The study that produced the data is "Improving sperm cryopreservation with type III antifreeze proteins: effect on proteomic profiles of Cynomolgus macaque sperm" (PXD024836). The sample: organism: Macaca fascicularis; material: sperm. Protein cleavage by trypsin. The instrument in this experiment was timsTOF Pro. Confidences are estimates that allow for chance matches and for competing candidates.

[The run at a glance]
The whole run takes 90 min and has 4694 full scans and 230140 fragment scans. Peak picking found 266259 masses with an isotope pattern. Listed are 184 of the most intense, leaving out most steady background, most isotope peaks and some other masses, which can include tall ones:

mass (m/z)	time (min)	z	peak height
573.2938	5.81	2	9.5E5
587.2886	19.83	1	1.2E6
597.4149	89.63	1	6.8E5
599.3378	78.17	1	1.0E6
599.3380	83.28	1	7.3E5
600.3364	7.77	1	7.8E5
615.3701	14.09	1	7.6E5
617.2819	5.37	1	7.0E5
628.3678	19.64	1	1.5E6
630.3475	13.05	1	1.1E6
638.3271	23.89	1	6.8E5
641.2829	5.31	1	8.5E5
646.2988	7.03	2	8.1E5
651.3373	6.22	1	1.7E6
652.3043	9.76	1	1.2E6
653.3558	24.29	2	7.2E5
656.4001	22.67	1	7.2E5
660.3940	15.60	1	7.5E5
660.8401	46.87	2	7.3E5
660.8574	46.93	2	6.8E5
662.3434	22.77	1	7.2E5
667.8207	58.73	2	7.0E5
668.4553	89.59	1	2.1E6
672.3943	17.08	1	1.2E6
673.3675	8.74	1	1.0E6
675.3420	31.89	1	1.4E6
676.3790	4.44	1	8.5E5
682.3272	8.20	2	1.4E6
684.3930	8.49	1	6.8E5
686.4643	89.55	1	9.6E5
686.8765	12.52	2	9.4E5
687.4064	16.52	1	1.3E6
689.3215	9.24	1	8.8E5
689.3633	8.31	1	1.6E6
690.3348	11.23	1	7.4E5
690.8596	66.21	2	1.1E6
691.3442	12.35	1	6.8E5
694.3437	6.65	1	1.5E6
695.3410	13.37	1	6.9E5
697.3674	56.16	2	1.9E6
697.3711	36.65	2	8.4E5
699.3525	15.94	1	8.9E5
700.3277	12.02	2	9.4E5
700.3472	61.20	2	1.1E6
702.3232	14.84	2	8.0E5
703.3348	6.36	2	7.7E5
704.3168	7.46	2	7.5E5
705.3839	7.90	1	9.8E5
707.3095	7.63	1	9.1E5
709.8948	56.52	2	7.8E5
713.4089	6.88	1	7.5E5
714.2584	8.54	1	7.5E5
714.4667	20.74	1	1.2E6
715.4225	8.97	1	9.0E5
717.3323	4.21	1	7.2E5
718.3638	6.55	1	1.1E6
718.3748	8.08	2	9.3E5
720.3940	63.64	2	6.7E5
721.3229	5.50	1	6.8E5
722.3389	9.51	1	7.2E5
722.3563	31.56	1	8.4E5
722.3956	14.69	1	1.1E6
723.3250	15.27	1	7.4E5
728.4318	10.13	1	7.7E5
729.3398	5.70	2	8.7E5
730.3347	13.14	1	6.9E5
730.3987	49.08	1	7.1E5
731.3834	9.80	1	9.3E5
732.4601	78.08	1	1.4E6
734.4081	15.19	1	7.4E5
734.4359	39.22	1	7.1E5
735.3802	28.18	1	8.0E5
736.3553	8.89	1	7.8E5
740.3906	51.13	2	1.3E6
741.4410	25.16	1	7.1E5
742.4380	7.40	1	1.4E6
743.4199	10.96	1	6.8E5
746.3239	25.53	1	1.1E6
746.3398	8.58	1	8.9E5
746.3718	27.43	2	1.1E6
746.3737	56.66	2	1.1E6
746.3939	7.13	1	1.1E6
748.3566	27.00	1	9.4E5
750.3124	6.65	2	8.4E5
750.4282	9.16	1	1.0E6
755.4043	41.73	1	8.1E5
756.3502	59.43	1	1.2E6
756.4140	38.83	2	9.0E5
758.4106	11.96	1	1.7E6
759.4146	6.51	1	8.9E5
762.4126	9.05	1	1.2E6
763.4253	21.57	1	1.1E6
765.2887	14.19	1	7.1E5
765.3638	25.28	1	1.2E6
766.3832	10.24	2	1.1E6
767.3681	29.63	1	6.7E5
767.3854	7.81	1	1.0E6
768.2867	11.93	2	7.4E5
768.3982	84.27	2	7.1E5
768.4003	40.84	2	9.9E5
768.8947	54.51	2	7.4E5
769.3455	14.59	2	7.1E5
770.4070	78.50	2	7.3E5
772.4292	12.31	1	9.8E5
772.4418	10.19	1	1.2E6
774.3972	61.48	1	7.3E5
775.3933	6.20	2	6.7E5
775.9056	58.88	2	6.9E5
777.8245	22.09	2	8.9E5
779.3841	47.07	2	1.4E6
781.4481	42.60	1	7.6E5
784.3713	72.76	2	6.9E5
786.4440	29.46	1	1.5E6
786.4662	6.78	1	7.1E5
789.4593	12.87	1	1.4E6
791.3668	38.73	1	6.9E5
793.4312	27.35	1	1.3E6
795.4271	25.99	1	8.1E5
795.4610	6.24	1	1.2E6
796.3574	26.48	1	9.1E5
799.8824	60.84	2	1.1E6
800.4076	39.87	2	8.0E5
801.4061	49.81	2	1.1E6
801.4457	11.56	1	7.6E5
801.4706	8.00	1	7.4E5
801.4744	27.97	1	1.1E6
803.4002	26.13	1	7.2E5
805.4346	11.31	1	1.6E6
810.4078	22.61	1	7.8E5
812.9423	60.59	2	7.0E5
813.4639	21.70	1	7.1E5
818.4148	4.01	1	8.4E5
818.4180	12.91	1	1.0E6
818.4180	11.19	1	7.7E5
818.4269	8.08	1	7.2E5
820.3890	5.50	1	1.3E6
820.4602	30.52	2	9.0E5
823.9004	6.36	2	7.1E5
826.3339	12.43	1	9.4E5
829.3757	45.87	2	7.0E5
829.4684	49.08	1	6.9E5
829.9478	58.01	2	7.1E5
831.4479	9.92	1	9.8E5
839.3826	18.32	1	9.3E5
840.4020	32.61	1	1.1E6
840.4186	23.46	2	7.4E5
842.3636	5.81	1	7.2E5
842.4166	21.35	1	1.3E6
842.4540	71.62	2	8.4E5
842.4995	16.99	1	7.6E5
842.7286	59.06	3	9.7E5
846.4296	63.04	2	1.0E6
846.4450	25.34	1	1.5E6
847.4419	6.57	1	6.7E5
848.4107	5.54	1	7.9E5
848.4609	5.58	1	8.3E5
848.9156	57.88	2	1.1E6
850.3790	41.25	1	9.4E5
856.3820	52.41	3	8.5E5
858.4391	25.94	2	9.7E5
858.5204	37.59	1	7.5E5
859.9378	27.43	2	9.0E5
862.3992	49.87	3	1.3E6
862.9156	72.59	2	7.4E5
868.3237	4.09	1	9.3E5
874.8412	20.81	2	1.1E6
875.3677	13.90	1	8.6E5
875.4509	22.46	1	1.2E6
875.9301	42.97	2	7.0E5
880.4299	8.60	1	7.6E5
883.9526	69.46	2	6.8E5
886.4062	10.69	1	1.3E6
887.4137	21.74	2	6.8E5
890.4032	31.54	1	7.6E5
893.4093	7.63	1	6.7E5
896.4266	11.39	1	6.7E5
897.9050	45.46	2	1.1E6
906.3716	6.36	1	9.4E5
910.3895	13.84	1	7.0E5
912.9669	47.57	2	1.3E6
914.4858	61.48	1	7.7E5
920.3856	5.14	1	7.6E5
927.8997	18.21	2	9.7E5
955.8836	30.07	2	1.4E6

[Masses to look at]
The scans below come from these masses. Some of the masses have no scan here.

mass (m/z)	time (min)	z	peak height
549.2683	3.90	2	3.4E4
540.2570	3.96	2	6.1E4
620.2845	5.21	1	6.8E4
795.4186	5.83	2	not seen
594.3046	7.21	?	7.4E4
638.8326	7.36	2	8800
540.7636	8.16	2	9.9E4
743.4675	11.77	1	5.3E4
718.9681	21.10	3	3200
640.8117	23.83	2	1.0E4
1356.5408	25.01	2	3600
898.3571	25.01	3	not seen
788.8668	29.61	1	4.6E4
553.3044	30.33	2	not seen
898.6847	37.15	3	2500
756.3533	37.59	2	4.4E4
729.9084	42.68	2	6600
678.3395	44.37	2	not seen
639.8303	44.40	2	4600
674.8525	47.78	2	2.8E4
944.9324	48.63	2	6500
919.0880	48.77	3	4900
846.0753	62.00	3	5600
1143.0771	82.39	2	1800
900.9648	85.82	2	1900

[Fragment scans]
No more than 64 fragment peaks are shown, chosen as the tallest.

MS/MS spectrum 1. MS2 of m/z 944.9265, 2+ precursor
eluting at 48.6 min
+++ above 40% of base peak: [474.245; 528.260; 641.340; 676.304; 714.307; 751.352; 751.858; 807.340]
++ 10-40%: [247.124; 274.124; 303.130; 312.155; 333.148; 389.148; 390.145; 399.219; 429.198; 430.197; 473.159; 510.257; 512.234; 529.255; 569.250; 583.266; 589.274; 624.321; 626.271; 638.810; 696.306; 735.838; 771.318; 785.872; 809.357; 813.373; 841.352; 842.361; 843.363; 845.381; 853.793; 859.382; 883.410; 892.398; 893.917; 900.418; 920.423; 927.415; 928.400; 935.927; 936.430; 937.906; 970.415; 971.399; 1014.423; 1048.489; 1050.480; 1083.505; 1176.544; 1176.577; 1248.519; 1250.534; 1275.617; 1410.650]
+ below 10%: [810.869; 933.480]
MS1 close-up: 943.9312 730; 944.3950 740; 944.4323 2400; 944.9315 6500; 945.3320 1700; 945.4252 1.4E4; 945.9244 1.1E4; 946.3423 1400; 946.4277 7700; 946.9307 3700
Sequence: EVEAVIPDHC[+57.0215]IFASNTS
How sure: toss-up, 45%
Alternative assignments: another sequence or form - toss-up, 55%
Peaks accounted for:
ion	m/z
y3-H2O	303.13
int VEAV	399.22
b4	429.20
b5-H2O	510.26
b5	528.26
y6	626.27
b6	641.34
b16-H2O^2	883.41
b16^2	892.40
precursor-H2O^2	935.93
precursor-NH3^2	936.43
y11	1248.52
b12	1410.65

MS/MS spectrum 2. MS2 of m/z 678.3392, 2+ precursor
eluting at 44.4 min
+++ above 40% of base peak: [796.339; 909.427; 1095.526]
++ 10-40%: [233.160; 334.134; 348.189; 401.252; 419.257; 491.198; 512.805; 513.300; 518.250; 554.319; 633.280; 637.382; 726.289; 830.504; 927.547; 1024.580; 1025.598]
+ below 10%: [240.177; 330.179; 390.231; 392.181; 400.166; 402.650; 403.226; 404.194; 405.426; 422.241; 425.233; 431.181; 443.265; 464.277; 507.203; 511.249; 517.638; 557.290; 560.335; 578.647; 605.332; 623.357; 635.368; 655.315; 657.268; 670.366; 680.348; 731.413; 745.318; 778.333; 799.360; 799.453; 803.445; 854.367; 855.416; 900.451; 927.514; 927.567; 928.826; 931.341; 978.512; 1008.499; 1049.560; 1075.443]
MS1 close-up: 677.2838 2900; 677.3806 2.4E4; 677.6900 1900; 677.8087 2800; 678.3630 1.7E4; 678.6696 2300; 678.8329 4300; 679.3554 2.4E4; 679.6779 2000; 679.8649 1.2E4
Sequence: FISVIYDDEVR
How sure: near certain, 99%
Peaks accounted for:
ion	m/z
a2	233.16
b3-H2O	330.18
b3	348.19
int IYD	392.18
y3	403.23
int IYDD	507.20
y4	518.25
b5	560.34
y5	633.28
y6-H2O	778.33
y6	796.34
y7	909.43
y8	1008.50
y9	1095.53

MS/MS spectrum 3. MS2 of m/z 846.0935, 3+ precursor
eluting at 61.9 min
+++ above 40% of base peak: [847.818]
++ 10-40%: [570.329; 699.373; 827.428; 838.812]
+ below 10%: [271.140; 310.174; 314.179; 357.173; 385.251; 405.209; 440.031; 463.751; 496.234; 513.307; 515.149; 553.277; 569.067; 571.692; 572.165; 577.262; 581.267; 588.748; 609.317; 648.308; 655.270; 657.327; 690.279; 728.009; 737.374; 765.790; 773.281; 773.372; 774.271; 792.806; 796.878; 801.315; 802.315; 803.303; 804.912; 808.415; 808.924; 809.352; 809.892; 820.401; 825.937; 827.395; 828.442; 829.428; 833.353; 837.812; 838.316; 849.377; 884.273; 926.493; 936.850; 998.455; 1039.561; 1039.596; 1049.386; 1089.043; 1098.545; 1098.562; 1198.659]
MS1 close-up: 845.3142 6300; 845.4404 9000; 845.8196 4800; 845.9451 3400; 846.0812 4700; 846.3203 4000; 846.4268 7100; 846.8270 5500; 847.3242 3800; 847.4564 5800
Sequence: GGAGVPAFYTPTGYGTLVQEGGAPIR
How sure: very likely, 90%
Peaks accounted for:
ion	m/z
int VQE	357.17
y3	385.25
y8-H2O^2	405.21
y9^2	463.75
y5	513.31
y6	570.33
b8	657.33
y7	699.37
y16^2	808.42
y16^2 iso1	808.92
y8	827.43
y9	926.49
y21-H2O^2	1089.04

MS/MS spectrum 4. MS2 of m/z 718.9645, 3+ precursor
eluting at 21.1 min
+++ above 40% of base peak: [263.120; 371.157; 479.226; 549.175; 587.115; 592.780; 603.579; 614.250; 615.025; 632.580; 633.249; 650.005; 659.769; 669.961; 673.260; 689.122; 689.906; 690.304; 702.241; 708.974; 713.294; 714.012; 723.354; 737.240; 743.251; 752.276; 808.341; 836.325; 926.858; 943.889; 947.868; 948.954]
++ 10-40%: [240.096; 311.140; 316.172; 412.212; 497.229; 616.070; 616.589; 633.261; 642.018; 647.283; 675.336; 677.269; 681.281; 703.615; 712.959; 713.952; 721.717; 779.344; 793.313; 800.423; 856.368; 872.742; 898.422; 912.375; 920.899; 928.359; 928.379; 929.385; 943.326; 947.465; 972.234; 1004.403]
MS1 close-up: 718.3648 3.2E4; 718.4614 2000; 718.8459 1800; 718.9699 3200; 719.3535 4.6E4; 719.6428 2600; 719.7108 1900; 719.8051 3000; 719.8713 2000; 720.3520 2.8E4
Sequence: FLSHSTEHQC[+57.0215]MQEFMDK
How sure: likely, 75%
Alternative assignments: another sequence or form - long shot, 25%
Peaks accounted for:
ion	m/z
b10^2	614.25
y10^2	677.27
precursor-H2O^3	712.96
precursor-NH3^3	713.29
y6-H2O	779.34
b13^2	808.34
y7	928.38
y7 iso1	929.39
y15^2	947.87
y16^2	1004.40

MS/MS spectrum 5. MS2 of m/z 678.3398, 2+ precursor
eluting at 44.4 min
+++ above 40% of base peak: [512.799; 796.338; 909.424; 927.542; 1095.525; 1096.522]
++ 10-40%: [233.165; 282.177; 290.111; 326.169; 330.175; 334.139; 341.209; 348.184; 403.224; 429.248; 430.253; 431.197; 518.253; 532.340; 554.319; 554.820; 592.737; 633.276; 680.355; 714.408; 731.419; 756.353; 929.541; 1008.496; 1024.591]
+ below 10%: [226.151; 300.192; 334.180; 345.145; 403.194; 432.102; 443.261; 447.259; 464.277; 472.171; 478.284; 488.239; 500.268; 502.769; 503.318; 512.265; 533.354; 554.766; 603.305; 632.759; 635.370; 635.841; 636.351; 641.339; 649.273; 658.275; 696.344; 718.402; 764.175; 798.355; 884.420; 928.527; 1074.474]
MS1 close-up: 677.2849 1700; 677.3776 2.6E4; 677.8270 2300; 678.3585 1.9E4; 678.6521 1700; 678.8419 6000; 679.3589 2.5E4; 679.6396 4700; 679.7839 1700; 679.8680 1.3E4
The same precursor as scan 2 and at about the same time. Recurring here: that scan's b3, y3, y4, y5, y6, y7, y8 and y9.
Sequence: FISVIYDDEVR
How sure: near certain, 99%
Peaks accounted for:
ion	m/z
a2	233.17
int ISV-H2O	282.18
int ISV	300.19
b3-H2O	330.18
b3	348.18
y3	403.22
b4-H2O	429.25
b4	447.26
y4	518.25
y5	633.28
y6	796.34
y7	909.42
y8	1008.50
y9	1095.53

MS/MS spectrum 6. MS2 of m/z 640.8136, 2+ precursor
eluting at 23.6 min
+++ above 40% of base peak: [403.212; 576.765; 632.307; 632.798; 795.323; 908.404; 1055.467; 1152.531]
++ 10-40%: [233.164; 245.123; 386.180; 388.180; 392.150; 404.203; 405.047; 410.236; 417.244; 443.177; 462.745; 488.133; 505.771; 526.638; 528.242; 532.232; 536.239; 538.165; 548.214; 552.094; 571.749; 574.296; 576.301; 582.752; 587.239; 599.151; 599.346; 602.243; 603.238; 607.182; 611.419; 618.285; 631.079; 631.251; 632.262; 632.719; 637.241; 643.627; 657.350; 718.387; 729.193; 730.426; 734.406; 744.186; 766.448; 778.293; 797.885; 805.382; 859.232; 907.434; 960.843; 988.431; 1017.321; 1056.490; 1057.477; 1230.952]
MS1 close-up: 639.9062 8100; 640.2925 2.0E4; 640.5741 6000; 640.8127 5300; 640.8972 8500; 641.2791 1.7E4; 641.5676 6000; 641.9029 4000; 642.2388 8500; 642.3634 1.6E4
Sequence: KPFIC[+57.0215]TMPMR
How sure: near certain, 99%
Peaks accounted for:
ion	m/z
y3-NH3	386.18
y3	403.21
y8^2	528.24
y9^2	576.77
precursor-NH3^2	632.31
y6-NH3	778.29
y6	795.32
y7	908.40
y8	1055.47
y9	1152.53

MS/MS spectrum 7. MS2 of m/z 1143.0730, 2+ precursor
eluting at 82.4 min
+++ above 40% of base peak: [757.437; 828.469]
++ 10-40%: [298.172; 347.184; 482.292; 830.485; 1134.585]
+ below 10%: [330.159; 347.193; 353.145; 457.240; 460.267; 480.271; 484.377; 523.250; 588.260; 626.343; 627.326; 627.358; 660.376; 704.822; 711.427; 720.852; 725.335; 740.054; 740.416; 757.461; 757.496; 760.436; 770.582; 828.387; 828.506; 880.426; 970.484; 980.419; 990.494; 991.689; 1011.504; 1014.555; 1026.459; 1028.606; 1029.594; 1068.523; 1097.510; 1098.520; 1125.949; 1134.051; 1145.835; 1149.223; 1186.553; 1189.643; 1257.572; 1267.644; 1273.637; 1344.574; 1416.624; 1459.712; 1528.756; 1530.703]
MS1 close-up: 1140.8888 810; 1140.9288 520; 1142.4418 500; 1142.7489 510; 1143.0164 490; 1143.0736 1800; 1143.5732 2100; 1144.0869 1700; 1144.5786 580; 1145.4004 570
Sequence: LNVEPDGTGLTC[+57.0215]SLAPSIISQL
How sure: toss-up, 55%
Alternative assignments: another sequence or form - toss-up, 45%
Peaks accounted for:
ion	m/z
int PSI	298.17
y3-NH3	330.16
y3	347.19
y4	460.27
int PSIISQ	626.34
b7	725.34
y7-NH3	740.42
y7	757.44
y8	828.47
y10	1028.61
precursor-NH3^2	1134.59
b12	1257.57
b15	1528.76

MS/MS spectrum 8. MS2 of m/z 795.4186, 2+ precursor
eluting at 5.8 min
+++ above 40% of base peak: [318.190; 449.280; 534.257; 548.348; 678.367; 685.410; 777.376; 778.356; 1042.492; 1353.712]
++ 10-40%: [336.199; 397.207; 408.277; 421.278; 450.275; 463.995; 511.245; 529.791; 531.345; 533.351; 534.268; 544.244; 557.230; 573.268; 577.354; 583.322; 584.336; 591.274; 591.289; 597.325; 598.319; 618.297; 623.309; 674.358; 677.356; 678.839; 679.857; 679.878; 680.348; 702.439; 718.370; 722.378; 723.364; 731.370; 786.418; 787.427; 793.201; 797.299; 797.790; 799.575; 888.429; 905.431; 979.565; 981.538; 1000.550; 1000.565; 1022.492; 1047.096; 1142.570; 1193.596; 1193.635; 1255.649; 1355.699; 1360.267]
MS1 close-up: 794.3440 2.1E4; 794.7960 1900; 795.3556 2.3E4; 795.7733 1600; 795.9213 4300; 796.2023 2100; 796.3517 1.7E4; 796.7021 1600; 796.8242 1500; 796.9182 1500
Sequence: HVVLVHQSVGHYSK
How sure: near certain, 99%
Peaks accounted for:
ion	m/z
b3-H2O	318.19
b3	336.20
y3	397.21
b4	449.28
y4	534.27
b5	548.35
y5-H2O	573.27
y5	591.29
b11^2	597.33
y12^2	677.36
b6	685.41
y13-NH3^2	718.37
b13^2	722.38
y7	777.38
precursor-H2O^2	786.42
y8-NH3	888.43
y8	905.43
b9-H2O	981.54
y9	1042.49
b11	1193.64
y12	1353.71

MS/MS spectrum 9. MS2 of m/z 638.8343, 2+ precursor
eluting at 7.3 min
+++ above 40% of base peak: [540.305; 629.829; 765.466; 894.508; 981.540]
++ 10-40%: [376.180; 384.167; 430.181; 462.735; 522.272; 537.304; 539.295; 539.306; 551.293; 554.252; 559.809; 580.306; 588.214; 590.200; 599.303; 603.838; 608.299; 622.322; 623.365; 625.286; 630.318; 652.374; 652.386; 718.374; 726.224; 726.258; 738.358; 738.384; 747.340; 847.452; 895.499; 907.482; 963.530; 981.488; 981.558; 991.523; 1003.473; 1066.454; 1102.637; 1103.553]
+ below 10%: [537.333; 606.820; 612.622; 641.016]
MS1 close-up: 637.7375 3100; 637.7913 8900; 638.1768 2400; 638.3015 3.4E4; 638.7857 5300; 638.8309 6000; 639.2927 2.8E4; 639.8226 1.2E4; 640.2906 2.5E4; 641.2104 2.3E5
Sequence: ASHSELIHNLR
How sure: near certain, 99%
Peaks accounted for:
ion	m/z
y4-NH3	522.27
y4	539.31
y9-NH3^2	551.29
y9^2	559.81
b6	625.29
precursor-H2O^2	629.83
precursor-NH3^2	630.32
y5	652.39
b7	738.38
y6	765.47
y7	894.51
y8-H2O	963.53
y8	981.54

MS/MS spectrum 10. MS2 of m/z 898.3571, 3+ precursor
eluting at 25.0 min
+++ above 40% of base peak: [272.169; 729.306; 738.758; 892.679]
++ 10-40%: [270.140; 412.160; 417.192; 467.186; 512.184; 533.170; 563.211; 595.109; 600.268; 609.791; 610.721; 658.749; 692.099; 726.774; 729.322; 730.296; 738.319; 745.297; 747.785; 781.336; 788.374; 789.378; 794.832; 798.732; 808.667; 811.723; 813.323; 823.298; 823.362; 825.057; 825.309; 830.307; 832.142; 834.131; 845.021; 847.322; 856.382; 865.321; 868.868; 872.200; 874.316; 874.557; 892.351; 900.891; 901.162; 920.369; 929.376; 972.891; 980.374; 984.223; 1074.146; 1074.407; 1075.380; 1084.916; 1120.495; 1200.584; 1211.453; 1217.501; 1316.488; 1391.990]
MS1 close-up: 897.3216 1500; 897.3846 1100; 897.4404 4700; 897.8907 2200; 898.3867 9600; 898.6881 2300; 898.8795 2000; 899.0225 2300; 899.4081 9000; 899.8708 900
Sequence: C[+57.0215]PPGSSYSPC[+57.0215]GS[-18.0106]PC[+57.0215]PATC[+57.0215]SSLNDPR
How sure: long shot, 25%
Alternative assignments: C[+57.0215]PPGSSYSPC[+57.0215]GSPC[+57.0215]PAT[-18.0106]C[+57.0215]SSLNDPR - long shot, 5%; another sequence or form - likely, 70%
Peaks accounted for (first sequence):
ion	m/z
int PAT	270.14
y2	272.17
b4	412.16
y11-H2O^2	600.27
y13-NH3^2	729.31
y7	788.37
y7 iso1	789.38
precursor-H2O^3	892.35
precursor-NH3^3	892.68
y17-H2O^2	920.37
y17^2	929.38
y18^2	972.89
b10-H2O	1075.38
y10	1120.50
b13	1316.49

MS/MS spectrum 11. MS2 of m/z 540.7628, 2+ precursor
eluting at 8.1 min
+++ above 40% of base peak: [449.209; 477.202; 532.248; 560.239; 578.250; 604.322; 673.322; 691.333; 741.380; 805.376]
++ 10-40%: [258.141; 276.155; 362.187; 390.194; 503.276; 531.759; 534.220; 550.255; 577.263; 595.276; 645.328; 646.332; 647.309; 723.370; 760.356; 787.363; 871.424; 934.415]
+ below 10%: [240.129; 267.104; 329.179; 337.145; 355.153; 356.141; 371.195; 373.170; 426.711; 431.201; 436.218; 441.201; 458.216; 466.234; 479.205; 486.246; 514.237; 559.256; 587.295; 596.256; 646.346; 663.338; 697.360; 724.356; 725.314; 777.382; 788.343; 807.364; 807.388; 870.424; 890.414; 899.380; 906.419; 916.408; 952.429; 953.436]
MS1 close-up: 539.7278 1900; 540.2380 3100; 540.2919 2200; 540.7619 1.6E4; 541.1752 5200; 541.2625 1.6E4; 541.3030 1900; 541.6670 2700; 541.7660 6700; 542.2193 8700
Sequence: Q[-17.0265]VEHTLNEK
How sure: likely, 75%
Alternative assignments: another sequence or form - long shot, 25%
Peaks accounted for:
ion	m/z
y2-H2O	258.14
int EH	267.10
y2	276.16
int TLN	329.18
y6-H2O^2	362.19
y6^2	371.20
y3-NH3	373.17
y3	390.19
y7-H2O^2	426.71
a4	449.21
int TLNE	458.22
int HTLN	466.23
b4	477.20
y4-NH3	486.25
y4	503.28
precursor-H2O^2	531.76
precursor-NH3^2	532.25
a5	550.26
b5-H2O	560.24
b5	578.25
y5-NH3	587.30
y5	604.32
a6	663.34
b6-H2O	673.32
b6	691.33
y6-H2O	723.37
y6-NH3	724.36
y6	741.38
a7	777.38
b7-H2O	787.36
b7-NH3	788.34
b7	805.38
y7	870.42
a8	906.42
b8-H2O	916.41
b8	934.42

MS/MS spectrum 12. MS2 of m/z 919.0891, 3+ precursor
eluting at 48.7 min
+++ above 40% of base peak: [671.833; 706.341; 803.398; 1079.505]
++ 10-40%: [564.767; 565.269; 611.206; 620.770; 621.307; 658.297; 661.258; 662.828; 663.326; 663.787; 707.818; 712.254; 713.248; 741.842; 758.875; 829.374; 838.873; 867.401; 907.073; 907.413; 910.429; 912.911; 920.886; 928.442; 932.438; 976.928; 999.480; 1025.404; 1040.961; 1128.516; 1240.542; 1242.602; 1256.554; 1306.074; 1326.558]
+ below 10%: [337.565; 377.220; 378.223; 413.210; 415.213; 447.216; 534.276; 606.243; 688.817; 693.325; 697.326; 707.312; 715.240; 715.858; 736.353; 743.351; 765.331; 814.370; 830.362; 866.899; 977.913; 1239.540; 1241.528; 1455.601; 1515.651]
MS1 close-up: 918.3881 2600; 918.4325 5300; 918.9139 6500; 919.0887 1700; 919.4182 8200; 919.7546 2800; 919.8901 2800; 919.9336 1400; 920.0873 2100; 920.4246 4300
Sequence: AYHEQLSVAEITSSC[+57.0215]FEPNSQMVK
How sure: near certain, 99%
Peaks accounted for:
ion	m/z
y3	377.22
int AEIT	415.21
b10^2	564.77
b10^2 iso1	565.27
b11^2	621.31
b12-H2O^2	662.83
b12-NH3^2	663.33
y11^2	663.79
b12^2	671.83
b13-H2O^2	706.34
y12^2	707.31
y7	803.40
y14^2	814.37
b7	829.37
b15-NH3^2	830.36
b15^2	838.87
b8-H2O	910.43
b8	928.44
y8	932.44
b17^2	976.93
b9	999.48
y9	1079.51
b10	1128.52
y10	1239.54
y11	1326.56

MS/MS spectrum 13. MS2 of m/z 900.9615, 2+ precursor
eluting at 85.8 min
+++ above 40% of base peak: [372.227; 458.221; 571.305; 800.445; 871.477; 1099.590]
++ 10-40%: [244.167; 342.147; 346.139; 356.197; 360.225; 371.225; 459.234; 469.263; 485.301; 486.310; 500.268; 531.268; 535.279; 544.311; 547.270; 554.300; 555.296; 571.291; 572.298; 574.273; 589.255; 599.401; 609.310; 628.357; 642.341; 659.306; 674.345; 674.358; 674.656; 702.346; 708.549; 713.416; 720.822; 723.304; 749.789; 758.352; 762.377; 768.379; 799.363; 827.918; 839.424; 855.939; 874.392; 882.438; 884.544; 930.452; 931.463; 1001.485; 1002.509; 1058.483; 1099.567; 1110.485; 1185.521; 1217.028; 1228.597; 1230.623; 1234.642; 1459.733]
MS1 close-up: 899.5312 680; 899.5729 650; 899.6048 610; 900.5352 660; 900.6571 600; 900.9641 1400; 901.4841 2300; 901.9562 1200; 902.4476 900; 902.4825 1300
Sequence: TAGIDLMDLASDILQPK
How sure: near certain, 99%
Peaks accounted for:
ion	m/z
y2	244.17
y3	372.23
b5	458.22
y4	485.30
b6	571.31
a7	674.35
b7	702.35
y6	713.42
b8-H2O	799.36
y7	800.45
y8	871.48
b9	930.45
b9 iso1	931.46
b10	1001.49
y10	1099.59
b12-H2O	1185.52
y11	1230.62

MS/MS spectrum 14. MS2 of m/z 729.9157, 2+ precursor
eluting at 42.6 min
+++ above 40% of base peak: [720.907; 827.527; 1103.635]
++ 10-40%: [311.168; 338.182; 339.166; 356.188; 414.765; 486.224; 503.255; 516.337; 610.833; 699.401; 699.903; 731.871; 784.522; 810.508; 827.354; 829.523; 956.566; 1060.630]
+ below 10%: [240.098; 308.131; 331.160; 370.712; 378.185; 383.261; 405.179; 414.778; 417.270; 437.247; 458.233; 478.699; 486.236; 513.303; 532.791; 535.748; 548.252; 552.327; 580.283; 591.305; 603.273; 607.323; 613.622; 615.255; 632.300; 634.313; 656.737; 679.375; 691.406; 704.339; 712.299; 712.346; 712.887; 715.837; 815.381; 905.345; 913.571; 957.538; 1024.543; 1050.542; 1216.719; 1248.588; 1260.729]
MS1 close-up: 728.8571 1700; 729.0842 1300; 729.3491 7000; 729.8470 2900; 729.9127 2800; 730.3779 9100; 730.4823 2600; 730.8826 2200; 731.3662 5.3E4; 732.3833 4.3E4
Sequence: QAGVFEPTIVK[+43.0058]VK
How sure: toss-up, 40%
Alternative assignments: another sequence or form - toss-up, 60%
Peaks accounted for:
ion	m/z
b3-NH3	240.10
b4-H2O	338.18
b4-NH3	339.17
b4	356.19
y3	417.27
b5-NH3	486.24
b5	503.26
y4	516.34
y9^2	552.33
b11^2	607.32
b6	632.30
precursor-H2O^2	720.91
y7-NH3	810.51
y7	827.53
y8	956.57
b10-H2O	1024.54
y9	1103.64

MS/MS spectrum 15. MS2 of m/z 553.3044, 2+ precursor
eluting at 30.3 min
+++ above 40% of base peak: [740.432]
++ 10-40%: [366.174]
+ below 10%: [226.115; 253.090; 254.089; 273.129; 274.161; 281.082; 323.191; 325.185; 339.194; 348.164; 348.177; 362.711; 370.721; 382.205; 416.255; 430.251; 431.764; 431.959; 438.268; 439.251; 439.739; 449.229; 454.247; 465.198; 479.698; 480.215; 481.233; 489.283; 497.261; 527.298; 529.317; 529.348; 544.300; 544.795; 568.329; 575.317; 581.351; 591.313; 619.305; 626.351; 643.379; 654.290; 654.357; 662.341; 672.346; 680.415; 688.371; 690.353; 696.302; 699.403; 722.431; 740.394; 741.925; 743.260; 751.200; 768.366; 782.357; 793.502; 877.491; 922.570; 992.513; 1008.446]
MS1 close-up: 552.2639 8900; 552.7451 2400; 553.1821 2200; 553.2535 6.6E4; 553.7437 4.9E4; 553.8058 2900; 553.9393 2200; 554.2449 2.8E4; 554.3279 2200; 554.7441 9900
Sequence: LDHPNLIQR
How sure: near certain, 99%
Peaks accounted for:
ion	m/z
int DH	253.09
int PNL	325.19
b3-H2O	348.16
b3	366.17
y6^2	370.72
y3	416.26
int PNLI	438.27
y7^2	439.25
y4	529.35
precursor-H2O^2	544.30
precursor-NH3^2	544.80
y5-NH3	626.35
y5	643.38
b6-H2O	672.35
b6	690.35
y6	740.43
y7	877.49
y8	992.51

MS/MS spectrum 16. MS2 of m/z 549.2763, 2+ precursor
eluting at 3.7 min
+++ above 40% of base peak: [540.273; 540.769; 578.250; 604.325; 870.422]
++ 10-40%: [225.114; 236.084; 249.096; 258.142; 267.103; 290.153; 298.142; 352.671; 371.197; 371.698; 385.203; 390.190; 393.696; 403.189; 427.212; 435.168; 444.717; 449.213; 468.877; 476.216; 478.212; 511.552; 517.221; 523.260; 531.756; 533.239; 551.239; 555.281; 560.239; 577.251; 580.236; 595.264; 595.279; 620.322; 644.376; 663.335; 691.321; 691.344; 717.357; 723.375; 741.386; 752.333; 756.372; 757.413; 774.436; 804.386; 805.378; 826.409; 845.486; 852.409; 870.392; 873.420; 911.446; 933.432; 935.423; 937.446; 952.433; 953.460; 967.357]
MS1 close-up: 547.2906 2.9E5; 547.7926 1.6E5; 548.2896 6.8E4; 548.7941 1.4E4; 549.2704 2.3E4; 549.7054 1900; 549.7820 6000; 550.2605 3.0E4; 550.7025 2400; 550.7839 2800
Sequence: QVEHTLNEK
How sure: near certain, 98%
Peaks accounted for:
ion	m/z
y2-H2O	258.14
b5^2	298.14
y6^2	371.20
y3	390.19
b7-NH3^2	403.19
y7-NH3^2	427.21
b4-H2O	476.22
precursor-H2O^2	540.27
precursor-NH3^2	540.77
b5-NH3	578.25
b5	595.28
y5	604.33
b6-NH3	691.34
y6-H2O	723.38
y6	741.39
b7-H2O	804.39
b7-NH3	805.38
y7-H2O	852.41
y7	870.42
b8-H2O	933.43

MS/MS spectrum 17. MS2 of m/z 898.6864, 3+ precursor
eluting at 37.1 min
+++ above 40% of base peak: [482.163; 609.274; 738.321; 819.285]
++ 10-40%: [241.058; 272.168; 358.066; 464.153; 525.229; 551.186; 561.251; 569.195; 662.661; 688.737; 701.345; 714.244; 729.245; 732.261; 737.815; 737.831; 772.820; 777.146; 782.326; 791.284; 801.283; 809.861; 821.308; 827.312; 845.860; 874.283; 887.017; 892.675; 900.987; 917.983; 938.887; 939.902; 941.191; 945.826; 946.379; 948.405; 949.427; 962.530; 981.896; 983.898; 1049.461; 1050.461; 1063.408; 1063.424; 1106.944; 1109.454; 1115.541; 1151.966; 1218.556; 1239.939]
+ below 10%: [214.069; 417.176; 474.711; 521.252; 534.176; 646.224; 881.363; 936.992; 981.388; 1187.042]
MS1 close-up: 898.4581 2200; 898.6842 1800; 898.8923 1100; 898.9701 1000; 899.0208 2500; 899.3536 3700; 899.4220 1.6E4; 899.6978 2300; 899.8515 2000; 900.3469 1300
Sequence: C[+39.9949]PPGSSYSPC[+57.0215]GSPC[+57.0215]PATC[+57.0215]SSLNDPR
How sure: toss-up, 40%
Alternative assignments: another sequence or form - toss-up, 60%
Peaks accounted for:
ion	m/z
b2	241.06
y2	272.17
b5-H2O	464.15
y8^2	474.71
b5	482.16
y9^2	525.23
b6-H2O	551.19
b6	569.20
y11^2	609.27
y6	701.35
b7-H2O	714.24
b7	732.26
y13^2	737.82
y14-NH3^2	772.82
b8-H2O	801.28
b8	819.29
precursor-H2O^3	892.68
y8	948.41
y18^2	981.90
y9	1049.46
y19^2	1063.42
y20^2	1106.94

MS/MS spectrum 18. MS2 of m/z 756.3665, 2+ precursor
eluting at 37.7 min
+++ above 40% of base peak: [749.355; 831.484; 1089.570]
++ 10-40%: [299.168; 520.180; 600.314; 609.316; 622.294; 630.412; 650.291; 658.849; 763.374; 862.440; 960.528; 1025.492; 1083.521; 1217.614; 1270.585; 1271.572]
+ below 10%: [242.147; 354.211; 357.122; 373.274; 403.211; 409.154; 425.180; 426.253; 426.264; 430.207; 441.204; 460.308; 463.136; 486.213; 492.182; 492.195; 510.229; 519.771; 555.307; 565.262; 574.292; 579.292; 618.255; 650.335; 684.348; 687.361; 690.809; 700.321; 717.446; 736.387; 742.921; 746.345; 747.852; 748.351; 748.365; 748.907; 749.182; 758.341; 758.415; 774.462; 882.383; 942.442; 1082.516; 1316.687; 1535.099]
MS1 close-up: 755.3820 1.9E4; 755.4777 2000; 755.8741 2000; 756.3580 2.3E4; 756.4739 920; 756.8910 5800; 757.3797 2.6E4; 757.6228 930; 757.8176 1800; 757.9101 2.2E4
Sequence: LQGMGYIPSASMTR
How sure: very likely, 90%
Peaks accounted for:
ion	m/z
b2	242.15
b3	299.17
b4	430.21
y5	565.26
a6	622.29
b6	650.29
y13-H2O^2	690.81
b7-NH3	746.35
precursor-NH3^2	747.85
precursor-NH3^2 iso1	748.35
y7	749.36
b7	763.37
y8	862.44
y9	1025.49
y10	1082.52
y12	1270.59

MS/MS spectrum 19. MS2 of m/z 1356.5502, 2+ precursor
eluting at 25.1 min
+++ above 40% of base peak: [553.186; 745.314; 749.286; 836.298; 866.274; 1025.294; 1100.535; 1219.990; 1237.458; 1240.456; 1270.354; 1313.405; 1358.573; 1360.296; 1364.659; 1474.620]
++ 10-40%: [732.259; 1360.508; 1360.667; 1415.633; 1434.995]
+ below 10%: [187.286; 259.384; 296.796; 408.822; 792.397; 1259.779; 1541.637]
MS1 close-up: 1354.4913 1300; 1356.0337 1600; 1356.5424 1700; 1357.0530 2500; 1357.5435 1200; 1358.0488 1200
Sequence: C[+57.0215]PPGSSYSPC[+57.0215]GSPC[+57.0215]PATC[+57.0215]SSLNDPR at M+1
How sure: toss-up, 55%
Alternative assignments: another sequence or form - toss-up, 45%
Peaks accounted for:
ion	m/z
b7	749.29
b12	1237.46
y13	1474.62

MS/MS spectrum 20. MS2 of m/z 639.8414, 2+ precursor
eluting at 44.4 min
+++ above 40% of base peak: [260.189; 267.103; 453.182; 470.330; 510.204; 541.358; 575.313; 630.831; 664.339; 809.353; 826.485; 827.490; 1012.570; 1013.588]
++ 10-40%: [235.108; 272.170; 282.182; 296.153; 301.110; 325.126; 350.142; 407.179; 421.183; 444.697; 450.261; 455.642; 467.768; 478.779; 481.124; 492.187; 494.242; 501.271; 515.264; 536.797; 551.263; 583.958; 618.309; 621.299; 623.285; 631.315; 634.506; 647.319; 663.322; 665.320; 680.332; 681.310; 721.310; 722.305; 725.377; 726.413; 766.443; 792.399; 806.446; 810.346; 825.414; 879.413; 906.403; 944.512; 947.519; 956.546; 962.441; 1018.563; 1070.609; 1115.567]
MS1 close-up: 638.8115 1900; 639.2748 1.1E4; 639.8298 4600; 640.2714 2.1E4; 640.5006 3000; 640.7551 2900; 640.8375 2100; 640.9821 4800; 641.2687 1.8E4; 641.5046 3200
Sequence: EHWGLDAPLLK
How sure: near certain, 99%
Peaks accounted for:
ion	m/z
y2	260.19
b2	267.10
b8-H2O^2	444.70
b3	453.18
y4	470.33
b4-H2O	492.19
int HWGL	494.24
b4	510.20
y5	541.36
y10^2	575.31
b5	623.29
precursor-H2O^2	630.83
precursor-NH3^2	631.32
b7	809.35
y8	826.49
b8	906.40
y9	1012.57

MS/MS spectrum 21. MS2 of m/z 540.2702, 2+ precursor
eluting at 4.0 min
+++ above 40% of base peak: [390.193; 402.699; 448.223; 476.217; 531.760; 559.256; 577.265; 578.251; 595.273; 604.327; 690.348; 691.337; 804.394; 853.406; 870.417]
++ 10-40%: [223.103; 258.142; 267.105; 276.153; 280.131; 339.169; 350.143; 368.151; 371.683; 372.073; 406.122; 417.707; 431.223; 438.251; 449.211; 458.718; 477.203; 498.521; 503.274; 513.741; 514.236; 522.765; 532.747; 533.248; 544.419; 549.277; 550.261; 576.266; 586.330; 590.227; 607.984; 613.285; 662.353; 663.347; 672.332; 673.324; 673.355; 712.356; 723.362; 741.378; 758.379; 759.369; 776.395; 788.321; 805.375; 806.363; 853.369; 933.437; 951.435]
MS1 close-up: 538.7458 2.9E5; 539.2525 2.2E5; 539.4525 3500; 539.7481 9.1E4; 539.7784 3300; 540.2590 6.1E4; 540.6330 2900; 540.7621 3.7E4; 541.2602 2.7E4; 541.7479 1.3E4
Sequence: not identified

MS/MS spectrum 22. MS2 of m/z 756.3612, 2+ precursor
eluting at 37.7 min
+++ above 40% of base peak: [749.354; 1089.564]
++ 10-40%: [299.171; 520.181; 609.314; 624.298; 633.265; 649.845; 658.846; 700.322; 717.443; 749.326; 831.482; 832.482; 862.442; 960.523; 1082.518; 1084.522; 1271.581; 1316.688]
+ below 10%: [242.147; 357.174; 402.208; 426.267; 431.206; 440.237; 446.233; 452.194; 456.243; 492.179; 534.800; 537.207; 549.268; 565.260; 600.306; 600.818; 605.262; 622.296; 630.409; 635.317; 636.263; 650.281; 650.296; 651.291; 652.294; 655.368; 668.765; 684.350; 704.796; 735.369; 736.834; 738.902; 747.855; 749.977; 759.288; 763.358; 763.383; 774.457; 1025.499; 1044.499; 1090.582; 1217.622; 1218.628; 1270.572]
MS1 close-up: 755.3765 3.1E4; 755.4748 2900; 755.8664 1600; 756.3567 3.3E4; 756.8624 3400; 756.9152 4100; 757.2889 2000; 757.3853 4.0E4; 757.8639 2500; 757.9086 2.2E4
Same precursor as scan 18 and at about the same time. Shared peaks include scan 18's b6, b7, y5, y7, y8, y9, y10 and y12.
Sequence: LQGMGYIPSASMTR
How sure: very likely, 90%
Peaks accounted for:
ion	m/z
b2	242.15
b3	299.17
y5	565.26
a6	622.30
b6-NH3	633.27
b6	650.30
y6	652.29
precursor-NH3^2	747.86
y7	749.35
b7	763.38
y8	862.44
y9	1025.50
y10	1082.52
y12	1270.57

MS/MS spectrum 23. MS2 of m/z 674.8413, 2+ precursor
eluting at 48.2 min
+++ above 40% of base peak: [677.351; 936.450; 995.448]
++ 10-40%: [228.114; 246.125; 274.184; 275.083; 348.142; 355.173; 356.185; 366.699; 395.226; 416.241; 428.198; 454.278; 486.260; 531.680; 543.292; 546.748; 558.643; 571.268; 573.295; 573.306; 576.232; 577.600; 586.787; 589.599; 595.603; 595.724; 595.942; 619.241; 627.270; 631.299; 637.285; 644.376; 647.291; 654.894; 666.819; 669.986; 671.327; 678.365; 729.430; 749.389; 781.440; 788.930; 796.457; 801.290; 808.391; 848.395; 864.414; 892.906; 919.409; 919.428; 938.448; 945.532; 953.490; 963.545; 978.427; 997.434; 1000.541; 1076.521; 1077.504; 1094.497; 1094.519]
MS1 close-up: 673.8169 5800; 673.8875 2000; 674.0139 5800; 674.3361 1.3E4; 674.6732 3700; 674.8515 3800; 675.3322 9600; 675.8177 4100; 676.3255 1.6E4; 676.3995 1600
Sequence: none found

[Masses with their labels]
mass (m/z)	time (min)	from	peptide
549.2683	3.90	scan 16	QVEHTLNEK
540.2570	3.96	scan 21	not assigned
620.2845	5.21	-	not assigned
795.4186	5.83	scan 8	HVVLVHQSVGHYSK
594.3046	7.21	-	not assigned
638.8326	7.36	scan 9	ASHSELIHNLR
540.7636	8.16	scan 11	Q[-17.0265]VEHTLNEK (uncertain)
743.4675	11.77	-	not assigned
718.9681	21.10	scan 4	FLSHSTEHQC[+57.0215]MQEFMDK (uncertain)
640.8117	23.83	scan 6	KPFIC[+57.0215]TMPMR
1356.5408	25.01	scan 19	C[+57.0215]PPGSSYSPC[+57.0215]GSPC[+57.0215]PATC[+57.0215]SSLNDPR at M+1 (uncertain)
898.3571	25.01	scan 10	C[+57.0215]PPGSSYSPC[+57.0215]GS[-18.0106]PC[+57.0215]PATC[+57.0215]SSLNDPR (only a guess)
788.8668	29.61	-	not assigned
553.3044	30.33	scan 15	LDHPNLIQR
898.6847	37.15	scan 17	C[+39.9949]PPGSSYSPC[+57.0215]GSPC[+57.0215]PATC[+57.0215]SSLNDPR (only a guess)
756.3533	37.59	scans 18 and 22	LQGMGYIPSASMTR
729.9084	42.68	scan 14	QAGVFEPTIVK[+43.0058]VK (only a guess)
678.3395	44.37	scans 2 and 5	FISVIYDDEVR
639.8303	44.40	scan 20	EHWGLDAPLLK
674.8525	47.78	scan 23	not assigned
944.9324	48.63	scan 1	EVEAVIPDHC[+57.0215]IFASNTS (only a guess)
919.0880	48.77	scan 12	AYHEQLSVAEITSSC[+57.0215]FEPNSQMVK
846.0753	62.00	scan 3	GGAGVPAFYTPTGYGTLVQEGGAPIR
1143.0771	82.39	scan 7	LNVEPDGTGLTC[+57.0215]SLAPSIISQL (uncertain)
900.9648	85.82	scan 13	TAGIDLMDLASDILQPK